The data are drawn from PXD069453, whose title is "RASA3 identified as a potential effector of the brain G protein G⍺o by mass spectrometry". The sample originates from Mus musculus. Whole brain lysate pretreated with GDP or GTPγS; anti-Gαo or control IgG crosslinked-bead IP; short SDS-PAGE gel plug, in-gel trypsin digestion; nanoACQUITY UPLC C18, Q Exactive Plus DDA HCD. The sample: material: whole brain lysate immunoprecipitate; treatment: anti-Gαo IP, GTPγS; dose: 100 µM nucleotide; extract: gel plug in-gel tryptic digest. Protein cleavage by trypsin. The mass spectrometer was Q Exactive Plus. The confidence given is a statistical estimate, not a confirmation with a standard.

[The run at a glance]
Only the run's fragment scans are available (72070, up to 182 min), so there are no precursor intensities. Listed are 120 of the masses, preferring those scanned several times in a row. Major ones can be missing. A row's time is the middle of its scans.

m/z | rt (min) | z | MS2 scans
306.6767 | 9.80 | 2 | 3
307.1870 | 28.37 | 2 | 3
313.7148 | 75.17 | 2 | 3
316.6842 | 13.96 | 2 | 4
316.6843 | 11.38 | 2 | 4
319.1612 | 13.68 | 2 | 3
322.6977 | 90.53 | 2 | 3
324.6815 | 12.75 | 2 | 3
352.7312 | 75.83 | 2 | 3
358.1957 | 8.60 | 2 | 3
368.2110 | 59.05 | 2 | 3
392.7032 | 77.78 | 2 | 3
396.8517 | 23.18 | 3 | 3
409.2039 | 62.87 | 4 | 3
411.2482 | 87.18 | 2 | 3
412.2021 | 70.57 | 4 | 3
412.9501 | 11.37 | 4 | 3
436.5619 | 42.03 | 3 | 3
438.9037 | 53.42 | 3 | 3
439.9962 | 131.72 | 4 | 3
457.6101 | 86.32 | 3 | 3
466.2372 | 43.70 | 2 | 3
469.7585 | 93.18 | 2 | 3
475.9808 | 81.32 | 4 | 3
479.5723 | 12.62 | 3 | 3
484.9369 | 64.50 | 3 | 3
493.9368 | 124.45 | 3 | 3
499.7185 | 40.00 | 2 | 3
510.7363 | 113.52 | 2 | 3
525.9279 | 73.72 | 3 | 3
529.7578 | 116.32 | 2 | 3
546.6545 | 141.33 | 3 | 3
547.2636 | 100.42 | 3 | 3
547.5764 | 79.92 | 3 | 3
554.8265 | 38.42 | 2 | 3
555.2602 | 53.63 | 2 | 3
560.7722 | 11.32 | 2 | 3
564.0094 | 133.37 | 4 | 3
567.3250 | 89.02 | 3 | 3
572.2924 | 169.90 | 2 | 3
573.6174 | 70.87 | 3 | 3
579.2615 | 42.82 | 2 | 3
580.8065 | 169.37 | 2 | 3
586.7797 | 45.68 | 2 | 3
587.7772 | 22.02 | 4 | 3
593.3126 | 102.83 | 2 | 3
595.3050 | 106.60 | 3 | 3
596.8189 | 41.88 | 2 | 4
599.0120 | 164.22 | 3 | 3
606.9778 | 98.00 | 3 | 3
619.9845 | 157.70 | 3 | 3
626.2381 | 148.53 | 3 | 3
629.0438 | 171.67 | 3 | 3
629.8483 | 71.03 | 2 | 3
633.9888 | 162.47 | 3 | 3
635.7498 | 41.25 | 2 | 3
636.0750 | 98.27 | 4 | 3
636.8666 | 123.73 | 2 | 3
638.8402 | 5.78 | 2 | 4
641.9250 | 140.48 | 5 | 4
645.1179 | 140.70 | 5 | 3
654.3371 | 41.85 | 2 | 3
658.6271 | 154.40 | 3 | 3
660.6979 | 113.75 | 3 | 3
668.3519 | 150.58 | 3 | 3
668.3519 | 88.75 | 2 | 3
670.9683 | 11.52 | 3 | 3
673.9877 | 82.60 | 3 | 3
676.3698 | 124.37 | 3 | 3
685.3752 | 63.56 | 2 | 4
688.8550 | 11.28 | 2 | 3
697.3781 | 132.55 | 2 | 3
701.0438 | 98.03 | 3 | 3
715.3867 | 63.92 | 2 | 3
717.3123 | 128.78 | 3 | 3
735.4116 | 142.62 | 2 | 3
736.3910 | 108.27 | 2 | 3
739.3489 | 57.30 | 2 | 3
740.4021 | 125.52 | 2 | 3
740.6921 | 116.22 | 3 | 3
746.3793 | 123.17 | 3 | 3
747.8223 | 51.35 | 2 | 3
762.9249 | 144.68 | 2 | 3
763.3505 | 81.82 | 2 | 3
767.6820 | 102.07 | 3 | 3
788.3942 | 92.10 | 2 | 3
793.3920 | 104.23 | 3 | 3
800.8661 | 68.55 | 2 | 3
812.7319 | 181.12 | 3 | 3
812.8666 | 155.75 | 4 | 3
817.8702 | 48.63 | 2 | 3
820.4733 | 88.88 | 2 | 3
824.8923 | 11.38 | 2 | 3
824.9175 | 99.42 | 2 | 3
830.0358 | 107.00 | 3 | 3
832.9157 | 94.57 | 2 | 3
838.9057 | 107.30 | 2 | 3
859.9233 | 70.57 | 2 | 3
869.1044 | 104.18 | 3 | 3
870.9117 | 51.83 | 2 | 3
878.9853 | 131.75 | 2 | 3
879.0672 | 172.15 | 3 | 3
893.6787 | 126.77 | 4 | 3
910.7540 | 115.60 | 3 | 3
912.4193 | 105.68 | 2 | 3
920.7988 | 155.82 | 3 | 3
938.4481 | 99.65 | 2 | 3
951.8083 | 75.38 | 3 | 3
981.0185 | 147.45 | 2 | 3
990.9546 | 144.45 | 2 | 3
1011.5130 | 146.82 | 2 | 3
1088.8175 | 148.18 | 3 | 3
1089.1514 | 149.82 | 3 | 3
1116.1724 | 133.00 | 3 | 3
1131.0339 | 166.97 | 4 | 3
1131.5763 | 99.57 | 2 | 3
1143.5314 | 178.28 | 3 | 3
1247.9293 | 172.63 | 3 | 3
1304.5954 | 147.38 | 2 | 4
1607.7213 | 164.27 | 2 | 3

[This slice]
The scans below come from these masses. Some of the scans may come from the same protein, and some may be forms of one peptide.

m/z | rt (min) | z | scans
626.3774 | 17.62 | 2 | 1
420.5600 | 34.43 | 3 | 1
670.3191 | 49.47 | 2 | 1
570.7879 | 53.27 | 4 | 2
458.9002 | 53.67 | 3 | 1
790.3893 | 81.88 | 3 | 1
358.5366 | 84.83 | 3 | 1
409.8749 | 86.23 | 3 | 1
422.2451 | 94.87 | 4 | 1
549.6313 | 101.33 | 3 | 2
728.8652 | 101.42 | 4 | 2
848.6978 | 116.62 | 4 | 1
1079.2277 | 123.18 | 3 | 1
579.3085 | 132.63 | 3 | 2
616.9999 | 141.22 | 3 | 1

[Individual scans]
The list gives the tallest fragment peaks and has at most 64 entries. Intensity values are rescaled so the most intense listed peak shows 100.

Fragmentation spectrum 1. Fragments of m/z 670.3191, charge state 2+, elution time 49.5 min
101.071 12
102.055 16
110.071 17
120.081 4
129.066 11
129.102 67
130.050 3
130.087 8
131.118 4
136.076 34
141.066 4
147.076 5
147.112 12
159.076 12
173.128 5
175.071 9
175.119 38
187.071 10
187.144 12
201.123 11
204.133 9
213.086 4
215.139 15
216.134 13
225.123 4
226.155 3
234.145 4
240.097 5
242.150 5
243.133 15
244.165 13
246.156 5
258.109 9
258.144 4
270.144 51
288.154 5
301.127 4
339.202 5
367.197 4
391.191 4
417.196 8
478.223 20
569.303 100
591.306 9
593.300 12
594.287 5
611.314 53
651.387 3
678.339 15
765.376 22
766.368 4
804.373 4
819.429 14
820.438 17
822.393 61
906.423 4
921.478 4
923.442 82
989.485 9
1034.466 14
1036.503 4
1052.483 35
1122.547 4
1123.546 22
Interpretation: SSLETGSSLSTDR (99%)
Fragment ions: 923.442: y9; 822.393: y8; 270.144: b3-H2O; 175.119: y1; 1052.483: y10; 765.376: y7; 478.223: y4; 102.055: immonium E; 678.339: y6; 1034.466: y10-H2O; 175.071: b2; 591.306: y5; 417.196: b4; 288.154: b3; 147.076: a2; 906.423: y9-NH3; 391.191: y3; 804.373: y8-H2O

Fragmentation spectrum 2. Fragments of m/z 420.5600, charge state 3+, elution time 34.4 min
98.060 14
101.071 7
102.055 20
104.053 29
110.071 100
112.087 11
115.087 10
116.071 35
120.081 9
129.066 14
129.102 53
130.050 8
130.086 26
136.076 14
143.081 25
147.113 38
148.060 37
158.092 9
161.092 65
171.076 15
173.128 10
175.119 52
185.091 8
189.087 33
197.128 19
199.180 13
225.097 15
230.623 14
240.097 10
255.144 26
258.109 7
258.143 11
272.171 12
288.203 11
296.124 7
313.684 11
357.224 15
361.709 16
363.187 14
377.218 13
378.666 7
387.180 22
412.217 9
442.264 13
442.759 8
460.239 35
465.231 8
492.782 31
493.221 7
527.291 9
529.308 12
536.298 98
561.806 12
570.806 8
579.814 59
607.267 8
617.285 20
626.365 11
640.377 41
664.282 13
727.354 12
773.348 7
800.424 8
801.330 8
Interpretation: TSSTSRPASLPR (99%)
Fragment ions: 536.298: y10^2+; 161.092: a2; 579.814: y11^2+; 175.119: y1; 640.377: y6; 189.087: b2; 492.782: y9^2+; 255.144: y2-NH3; 171.076: b2-H2O; 272.171: y2; 112.087: immonium R-NH3; 527.291: y10-H2O^2+; 158.092: y1-NH3; 570.806: y11-H2O^2+; 258.109: b3-H2O

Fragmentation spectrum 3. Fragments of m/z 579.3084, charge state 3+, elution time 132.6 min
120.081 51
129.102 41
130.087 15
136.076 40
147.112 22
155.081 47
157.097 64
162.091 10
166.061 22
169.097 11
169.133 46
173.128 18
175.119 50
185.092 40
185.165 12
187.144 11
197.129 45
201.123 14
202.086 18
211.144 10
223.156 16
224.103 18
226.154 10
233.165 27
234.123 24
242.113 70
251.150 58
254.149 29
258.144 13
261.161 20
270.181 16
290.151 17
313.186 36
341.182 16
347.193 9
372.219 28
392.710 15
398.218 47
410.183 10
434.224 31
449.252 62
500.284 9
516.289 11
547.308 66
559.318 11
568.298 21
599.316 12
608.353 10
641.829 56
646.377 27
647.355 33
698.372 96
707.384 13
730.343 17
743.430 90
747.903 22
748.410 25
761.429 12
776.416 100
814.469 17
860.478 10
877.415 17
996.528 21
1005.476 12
Interpretation: SPGVLFLQFGEETRR (90%)
Fragment ions: 776.416: y13^2+; 698.372: y11^2+; 242.113: b3; 157.097: a2; 641.829: y10^2+; 120.081: immonium F; 175.119: y1; 185.092: b2; 313.186: a4; 254.149: PGV internal; 748.410: y12^2+ 13C; 747.903: y12^2+; 568.298: y9^2+; 224.103: b3-H2O; 730.343: y6-NH3; 877.415: y7-NH3; 341.182: b4; 270.181: GVL internal; 1005.476: y8-NH3

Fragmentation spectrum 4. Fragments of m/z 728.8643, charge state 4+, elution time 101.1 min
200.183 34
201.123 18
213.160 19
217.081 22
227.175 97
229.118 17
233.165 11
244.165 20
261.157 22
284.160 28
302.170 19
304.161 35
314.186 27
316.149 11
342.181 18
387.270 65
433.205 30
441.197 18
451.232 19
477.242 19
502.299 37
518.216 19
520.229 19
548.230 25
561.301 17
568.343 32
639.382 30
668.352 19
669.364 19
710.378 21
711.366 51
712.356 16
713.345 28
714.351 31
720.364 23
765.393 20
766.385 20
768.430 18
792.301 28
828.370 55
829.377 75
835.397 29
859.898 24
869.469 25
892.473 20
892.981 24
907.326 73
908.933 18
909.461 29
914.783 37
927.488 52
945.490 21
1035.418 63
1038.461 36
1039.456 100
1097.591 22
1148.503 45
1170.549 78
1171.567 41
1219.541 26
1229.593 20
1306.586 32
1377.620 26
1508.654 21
Interpretation: AVSEVVRPASTPPIMASAIKDEDDEER (99%)
Fragment ions: 907.326: y7; 1035.418: y8; 1148.503: y9; 914.783: y25^3+; 304.161: y2; 1306.586: y11; 433.205: y3; 792.301: y6; 1219.541: y10; 1377.620: y12; 548.230: y4; 859.898: y15^2+; 1097.591: b11; 1508.654: y13; 892.473: b9-NH3; 518.216: y8^2+; 669.364: b20^3+; 316.149: VSE internal

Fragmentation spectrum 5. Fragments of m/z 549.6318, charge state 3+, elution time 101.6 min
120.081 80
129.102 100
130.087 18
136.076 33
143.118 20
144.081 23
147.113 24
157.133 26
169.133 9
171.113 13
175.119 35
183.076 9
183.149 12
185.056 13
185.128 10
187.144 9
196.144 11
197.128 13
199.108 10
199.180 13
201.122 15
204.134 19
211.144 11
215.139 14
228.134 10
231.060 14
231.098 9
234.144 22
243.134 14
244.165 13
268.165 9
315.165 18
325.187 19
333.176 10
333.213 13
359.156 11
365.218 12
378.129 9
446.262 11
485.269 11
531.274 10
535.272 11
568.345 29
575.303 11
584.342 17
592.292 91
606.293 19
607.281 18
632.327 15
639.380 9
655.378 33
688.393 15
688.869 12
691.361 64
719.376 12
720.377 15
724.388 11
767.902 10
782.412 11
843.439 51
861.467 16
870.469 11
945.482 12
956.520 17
Interpretation: KADIGVAMGIVGSDVSK (99%)
Fragment ions: 129.102: y1-H2O; 592.292: y6; 691.361: y7; 843.439: b9; 655.378: b7; 147.113: y1; 234.144: y2; 130.087: y1-NH3; 315.165: b3; 956.520: b10; 584.342: b6; 861.467: y9; 333.213: y3; 535.272: y5; 485.269: b5; 359.156: VGSD internal; 228.134: GVA internal

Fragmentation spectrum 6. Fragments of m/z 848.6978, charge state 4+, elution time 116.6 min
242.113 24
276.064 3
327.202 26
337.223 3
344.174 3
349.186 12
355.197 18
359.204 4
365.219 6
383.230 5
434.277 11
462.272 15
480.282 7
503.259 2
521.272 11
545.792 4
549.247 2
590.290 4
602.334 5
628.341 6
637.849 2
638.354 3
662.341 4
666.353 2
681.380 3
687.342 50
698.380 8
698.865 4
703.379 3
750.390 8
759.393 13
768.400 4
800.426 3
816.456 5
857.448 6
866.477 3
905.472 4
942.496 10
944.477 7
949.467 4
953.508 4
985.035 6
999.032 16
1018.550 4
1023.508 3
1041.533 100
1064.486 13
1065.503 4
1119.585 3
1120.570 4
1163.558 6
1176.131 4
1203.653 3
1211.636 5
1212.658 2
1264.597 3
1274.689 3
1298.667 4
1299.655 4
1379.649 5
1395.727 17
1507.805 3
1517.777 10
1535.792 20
Interpretation: RLNNLSPASHLASSSPPPGLPSGLPSGLPSGSPSR (99%)
Fragment ions: 1041.533: y11; 687.342: y7; 242.113: PSG internal; 1535.792: b15; 355.197: GLPS internal; 1395.727: y15; 999.032: b20^2+; 462.272: PPPGL internal; 759.393: b15-H2O^2+; 349.186: PPPG internal; 521.272: y11^2+; 942.496: b19^2+; 1517.777: b15-H2O; 944.477: y10; 857.448: y9; 365.219: PPGL internal; 1211.636: y13; 602.334: b11^2+; 359.204: y3; 545.792: b10^2+; 768.400: b15^2+; 905.472: b18-NH3^2+; 953.508: b9; 1176.131: b24^2+; 1298.667: y14; 590.290: y6; 1274.689: b12; 344.174: y7^2+; 800.426: y8; 866.477: b8; 1507.805: a15; 1203.653: b11; 1119.585: b23^2+; 637.849: b12^2+; 666.353: b20^3+; 503.259: y5
Apparently also in the isolation window: SAC(cam)DTVDTWLDDTAK, 2+, precursor 849.37. Ions: 549.247: y5; 662.341: y6; 949.467: y8; 1064.486: y9; 1163.558: y10

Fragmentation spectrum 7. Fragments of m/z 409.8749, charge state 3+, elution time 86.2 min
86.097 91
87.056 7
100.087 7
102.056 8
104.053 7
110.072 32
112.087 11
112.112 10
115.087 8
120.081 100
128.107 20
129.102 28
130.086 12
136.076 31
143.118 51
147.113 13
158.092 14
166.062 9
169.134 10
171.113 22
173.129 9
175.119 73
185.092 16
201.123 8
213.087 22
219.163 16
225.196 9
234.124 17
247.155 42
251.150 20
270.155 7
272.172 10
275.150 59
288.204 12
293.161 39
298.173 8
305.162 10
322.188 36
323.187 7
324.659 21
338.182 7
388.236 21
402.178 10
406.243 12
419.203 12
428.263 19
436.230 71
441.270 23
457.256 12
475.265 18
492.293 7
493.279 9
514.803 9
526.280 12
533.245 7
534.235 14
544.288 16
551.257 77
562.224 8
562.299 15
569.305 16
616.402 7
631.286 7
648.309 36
Interpretation: none found

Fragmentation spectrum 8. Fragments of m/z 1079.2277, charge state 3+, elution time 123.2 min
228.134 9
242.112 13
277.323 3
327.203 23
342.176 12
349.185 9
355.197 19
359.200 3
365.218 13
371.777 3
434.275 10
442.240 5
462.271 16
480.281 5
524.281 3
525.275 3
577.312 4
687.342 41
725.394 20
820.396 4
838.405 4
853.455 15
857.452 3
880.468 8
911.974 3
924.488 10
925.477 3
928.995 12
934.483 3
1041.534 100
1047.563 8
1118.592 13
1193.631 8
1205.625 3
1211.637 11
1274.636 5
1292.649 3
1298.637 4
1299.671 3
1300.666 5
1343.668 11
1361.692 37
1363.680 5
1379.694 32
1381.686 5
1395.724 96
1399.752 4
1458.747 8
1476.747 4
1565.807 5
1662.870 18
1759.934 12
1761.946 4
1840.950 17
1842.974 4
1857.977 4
Against scan 6, the neutral mass is about 156.10 Da lighter. Recurring here: that scan's y3, y7, y9, y11, y13 and y15. Shifted by that mass, divided by the ion's charge: that scan's b11 to 1047.563 (b10 here), b11^2+ to 524.281 (b10^2+ here), b12 to 1118.592 (b11 here), b15 to 1379.694 (b14 here).
Interpretation: LNNLSPASHLASSSPPPGLPSGLPSGLPSGSPSR (99%)
Fragment ions: 1041.534: y11; 1395.724: y15; 687.342: y7; 1361.692: b14-H2O; 1379.694: b14; 355.197: GLPS internal; 1662.870: y18; 1840.950: b19; 462.271: PPPGL internal; 365.218: PPGL internal; 1118.592: b11; 242.112: PSG internal; 928.995: y20^2+; 1759.934: y19; 342.176: b3; 1211.637: y13; 349.185: PPPG internal; 228.134: b2; 880.468: y19^2+; 1193.631: y13-H2O; 1047.563: b10; 1458.747: b15-H2O; 1274.636: b13-H2O; 1565.807: y17; 577.312: PASHLA internal; 1476.747: b15; 1292.649: b13; 857.452: y9; 934.483: b9; 1205.625: b12; 911.974: b19-H2O^2+; 359.200: y3; 524.281: b10^2+; 525.275: b5-NH3

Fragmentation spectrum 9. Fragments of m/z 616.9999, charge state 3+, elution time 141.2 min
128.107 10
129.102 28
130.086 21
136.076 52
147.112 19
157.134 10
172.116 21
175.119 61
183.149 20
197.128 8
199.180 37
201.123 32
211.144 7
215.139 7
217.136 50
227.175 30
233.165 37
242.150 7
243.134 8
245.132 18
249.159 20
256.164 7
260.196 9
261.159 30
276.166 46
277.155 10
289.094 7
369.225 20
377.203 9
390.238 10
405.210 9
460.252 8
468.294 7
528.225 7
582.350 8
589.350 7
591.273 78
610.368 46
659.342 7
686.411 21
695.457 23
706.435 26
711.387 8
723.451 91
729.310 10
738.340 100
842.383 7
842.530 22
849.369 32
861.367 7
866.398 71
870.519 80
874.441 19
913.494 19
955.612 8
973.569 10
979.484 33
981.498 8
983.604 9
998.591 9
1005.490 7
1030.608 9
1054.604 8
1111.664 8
Interpretation: LRSPGVLFLQFGEETR (90%)
Fragment ions: 738.340: y6; 723.451: b7; 870.519: b8; 591.273: y5; 866.398: y7; 175.119: y1; 276.166: y2; 610.368: b6; 233.165: LF-CO internal; 979.484: y8; 849.369: y7-NH3; 261.159: LF internal; 695.457: a7; 842.530: a8; 405.210: y3; 983.604: b9; 955.612: a9; 1111.664: b10; 242.150: LQ internal

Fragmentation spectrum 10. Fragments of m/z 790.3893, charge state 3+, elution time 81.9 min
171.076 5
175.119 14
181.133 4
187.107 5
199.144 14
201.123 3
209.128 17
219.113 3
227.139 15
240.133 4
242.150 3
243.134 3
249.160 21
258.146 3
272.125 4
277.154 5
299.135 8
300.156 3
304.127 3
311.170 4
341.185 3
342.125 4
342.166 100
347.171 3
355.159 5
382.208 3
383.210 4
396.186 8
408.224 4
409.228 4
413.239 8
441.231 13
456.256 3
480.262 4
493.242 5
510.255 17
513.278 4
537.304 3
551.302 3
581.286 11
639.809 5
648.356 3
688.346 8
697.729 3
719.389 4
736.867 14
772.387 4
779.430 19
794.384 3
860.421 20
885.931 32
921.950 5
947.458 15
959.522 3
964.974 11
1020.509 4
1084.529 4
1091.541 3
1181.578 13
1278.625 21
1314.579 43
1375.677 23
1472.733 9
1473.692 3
Interpretation: (ac)-LADVSAPSGGPPPPHSPYSGPPSR (90%)
Fragment ions: 342.166: b3; 885.931: y18^2+; 1375.677: y13; 1278.625: y12; 860.421: y8; 510.255: b5-H2O; 209.128: b2-H2O; 227.139: b2; 947.458: y9; 199.144: a2; 175.119: y1; 736.867: y14^2+; 1181.578: y11; 441.231: b4; 581.286: b6-H2O; 964.974: y20^2+; 1472.733: y14; 299.135: PSGG internal; 413.239: a4; 396.186: PSGGP internal; 688.346: y13^2+; 493.242: PSGGPP internal; 187.107: VS internal; 639.809: y12^2+; 240.133: VSA-H2O internal; 513.278: y5; 1084.529: y10; 258.146: VSA internal; 1091.541: b12; 456.256: y4

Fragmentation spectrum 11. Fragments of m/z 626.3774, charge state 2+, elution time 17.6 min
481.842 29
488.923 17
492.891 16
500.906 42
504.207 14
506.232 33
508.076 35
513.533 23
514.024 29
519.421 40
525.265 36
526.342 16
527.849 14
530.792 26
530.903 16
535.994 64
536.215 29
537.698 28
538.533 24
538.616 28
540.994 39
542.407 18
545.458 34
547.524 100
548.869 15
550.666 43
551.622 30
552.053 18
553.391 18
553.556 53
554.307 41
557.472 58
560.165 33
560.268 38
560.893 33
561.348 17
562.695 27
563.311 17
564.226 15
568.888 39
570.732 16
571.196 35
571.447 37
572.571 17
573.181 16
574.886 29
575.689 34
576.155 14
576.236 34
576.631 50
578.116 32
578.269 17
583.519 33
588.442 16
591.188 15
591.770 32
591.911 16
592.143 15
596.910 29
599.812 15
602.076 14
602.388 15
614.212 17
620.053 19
Interpretation: none found

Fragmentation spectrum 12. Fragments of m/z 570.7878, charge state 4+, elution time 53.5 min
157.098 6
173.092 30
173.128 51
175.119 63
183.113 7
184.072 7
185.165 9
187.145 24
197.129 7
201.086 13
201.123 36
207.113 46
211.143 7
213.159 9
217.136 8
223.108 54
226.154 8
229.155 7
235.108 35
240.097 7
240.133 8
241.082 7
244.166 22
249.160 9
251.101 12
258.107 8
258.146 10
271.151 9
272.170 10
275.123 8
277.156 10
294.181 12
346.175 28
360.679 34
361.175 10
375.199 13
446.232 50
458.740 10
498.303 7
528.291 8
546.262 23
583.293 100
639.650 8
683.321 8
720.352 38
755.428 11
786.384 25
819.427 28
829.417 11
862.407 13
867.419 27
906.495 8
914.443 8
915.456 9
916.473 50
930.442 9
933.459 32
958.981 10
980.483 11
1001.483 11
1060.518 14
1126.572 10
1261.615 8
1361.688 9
Interpretation: LSYAGGRPPSYAGSPVHHAAER (90%)
Fragment ions: 583.293: y5; 175.119: y1; 223.108: SY-CO internal; 173.128: a2; 916.473: y8; 446.232: y4; 207.113: YA-CO internal; 720.352: y6; 201.123: b2; 235.108: YA internal; 360.679: y6^2+; 173.092: AE-CO internal; 346.175: b3-H2O; 819.427: y7; 1060.518: y10; 375.199: y3; 201.086: AE internal; 251.101: SY internal; 980.483: b20-NH3^2+; 458.740: y8^2+; 958.981: y19^2+; 271.151: GGR internal; 914.443: y18-H2O^2+; 639.650: y19^3+; 275.123: HH internal; 197.129: PV internal; 183.113: b2-H2O

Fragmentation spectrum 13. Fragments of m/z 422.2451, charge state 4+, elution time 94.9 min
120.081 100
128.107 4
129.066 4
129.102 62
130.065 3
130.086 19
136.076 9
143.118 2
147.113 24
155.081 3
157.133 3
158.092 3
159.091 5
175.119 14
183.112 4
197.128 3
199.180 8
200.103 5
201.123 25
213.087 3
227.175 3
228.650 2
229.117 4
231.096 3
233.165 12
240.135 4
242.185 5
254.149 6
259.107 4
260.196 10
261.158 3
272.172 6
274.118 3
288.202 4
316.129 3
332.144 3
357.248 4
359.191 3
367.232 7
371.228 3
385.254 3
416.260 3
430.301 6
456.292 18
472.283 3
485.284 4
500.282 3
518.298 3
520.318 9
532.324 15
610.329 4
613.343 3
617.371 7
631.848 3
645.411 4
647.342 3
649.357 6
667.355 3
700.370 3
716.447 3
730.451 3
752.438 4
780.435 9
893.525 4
Interpretation: FLKEEPQRLDGLLK (99%)
Fragment ions: 120.081: immonium F; 129.102: y1-H2O; 147.113: y1; 130.086: y1-NH3; 233.165: a2; 260.196: y2; 520.318: y9^2+; 649.357: y11^2+; 430.301: y4; 272.172: y7^3+; 242.185: y2-H2O; 610.329: PQRLD internal; 500.282: b4-H2O; 261.158: b2; 518.298: b4; 667.355: PQRLDG internal; 371.228: LKE internal; 647.342: b5

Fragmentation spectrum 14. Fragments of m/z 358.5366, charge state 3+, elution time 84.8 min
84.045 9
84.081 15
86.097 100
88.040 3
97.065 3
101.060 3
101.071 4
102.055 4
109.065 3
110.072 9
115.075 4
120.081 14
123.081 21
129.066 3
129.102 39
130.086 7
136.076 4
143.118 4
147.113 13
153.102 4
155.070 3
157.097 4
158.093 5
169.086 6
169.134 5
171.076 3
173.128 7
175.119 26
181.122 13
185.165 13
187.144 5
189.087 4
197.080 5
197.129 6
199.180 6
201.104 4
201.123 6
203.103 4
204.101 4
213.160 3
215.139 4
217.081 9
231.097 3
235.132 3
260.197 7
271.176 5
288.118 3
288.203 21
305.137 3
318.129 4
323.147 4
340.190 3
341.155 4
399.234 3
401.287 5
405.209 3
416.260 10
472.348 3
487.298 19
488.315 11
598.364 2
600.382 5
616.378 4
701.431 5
Interpretation: GVTDTLAQIR (99%)
Fragment ions: 86.097: immonium L/I; 129.102: a2; 175.119: y1; 288.203: y2; 487.298: y4; 416.260: y3; 217.081: TD internal; 84.045: immonium Q-NH3; 173.128: VT-CO internal; 197.129: TL-H2O internal; 201.123: VT internal; 187.144: TL-CO internal; 271.176: y2-NH3; 158.093: y1-NH3; 600.382: y5; 701.431: y6; 157.097: b2; 101.071: immonium Q; 215.139: TL internal; 189.087: TD-CO internal; 318.129: TDT internal; 399.234: y3-NH3; 88.040: immonium D

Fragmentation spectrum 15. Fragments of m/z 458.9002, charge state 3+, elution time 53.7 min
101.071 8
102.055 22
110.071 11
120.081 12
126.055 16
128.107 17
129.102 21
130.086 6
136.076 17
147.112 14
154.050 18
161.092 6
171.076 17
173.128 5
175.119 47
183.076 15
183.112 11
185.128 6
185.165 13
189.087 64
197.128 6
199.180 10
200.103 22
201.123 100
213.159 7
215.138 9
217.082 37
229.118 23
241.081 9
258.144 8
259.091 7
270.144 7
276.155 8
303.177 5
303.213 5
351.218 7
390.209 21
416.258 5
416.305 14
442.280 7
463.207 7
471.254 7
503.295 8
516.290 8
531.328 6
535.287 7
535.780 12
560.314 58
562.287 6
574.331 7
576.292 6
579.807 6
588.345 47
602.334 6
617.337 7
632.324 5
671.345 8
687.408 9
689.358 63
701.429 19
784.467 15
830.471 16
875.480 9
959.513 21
Interpretation: SEAQEEIGDLKR (99%)
Fragment ions: 189.087: a2; 175.119: y1; 588.345: y5; 217.082: b2; 102.055: immonium E; 959.513: y8; 701.429: y6; 830.471: y7; 535.780: y9-NH3^2+; 101.071: immonium Q; 535.287: y9-H2O^2+; 471.254: y8-H2O^2+; 351.218: y6^2+; 579.807: y10^2+; 531.328: y4; 303.213: y2

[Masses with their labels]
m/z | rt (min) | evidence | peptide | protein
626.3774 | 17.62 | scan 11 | no label | -
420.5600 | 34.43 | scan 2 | TSSTSRPASLPR | Specc1l
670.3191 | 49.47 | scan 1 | SSLETGSSLSTDR | Iqsec1
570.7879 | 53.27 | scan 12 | LSYAGGRPPSYAGSPVHHAAER | Srcin1
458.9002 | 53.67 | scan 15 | SEAQEEIGDLKR | Specc1l
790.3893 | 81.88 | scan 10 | (ac)-LADVSAPSGGPPPPHSPYSGPPSR | Srcin1
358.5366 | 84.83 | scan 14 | GVTDTLAQIR | Srcin1
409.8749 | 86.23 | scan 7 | no label | -
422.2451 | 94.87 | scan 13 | FLKEEPQRLDGLLK | Srcin1
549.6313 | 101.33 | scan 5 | KADIGVAMGIVGSDVSK | Atp1a1
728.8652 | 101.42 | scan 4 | AVSEVVRPASTPPIMASAIKDEDDEER | Srcin1
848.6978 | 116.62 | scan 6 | RLNNLSPASHLASSSPPPGLPSGLPSGLPSGSPSR | Srcin1
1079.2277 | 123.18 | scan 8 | LNNLSPASHLASSSPPPGLPSGLPSGLPSGSPSR | Srcin1
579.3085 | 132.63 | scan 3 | SPGVLFLQFGEETRR | Srcin1
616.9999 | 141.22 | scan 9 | LRSPGVLFLQFGEETR | Srcin1

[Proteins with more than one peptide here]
- Scans 2 and 15: 2 peptides of Cytospin-A (Specc1l, Q2KN98). These scans cover residues 766-777 and 921-932 of its 1118 residues.
- Scans 3, 4, 6, 8, 9, 10, 12, 13 and 14: 9 peptides of SRC kinase signaling inhibitor 1 (Srcin1, Q9QWI6). These scans cover residues 245-261, 361-395, 398-419, 544-567, 867-880, 884-893 and 1125-1151 of its 1250 residues.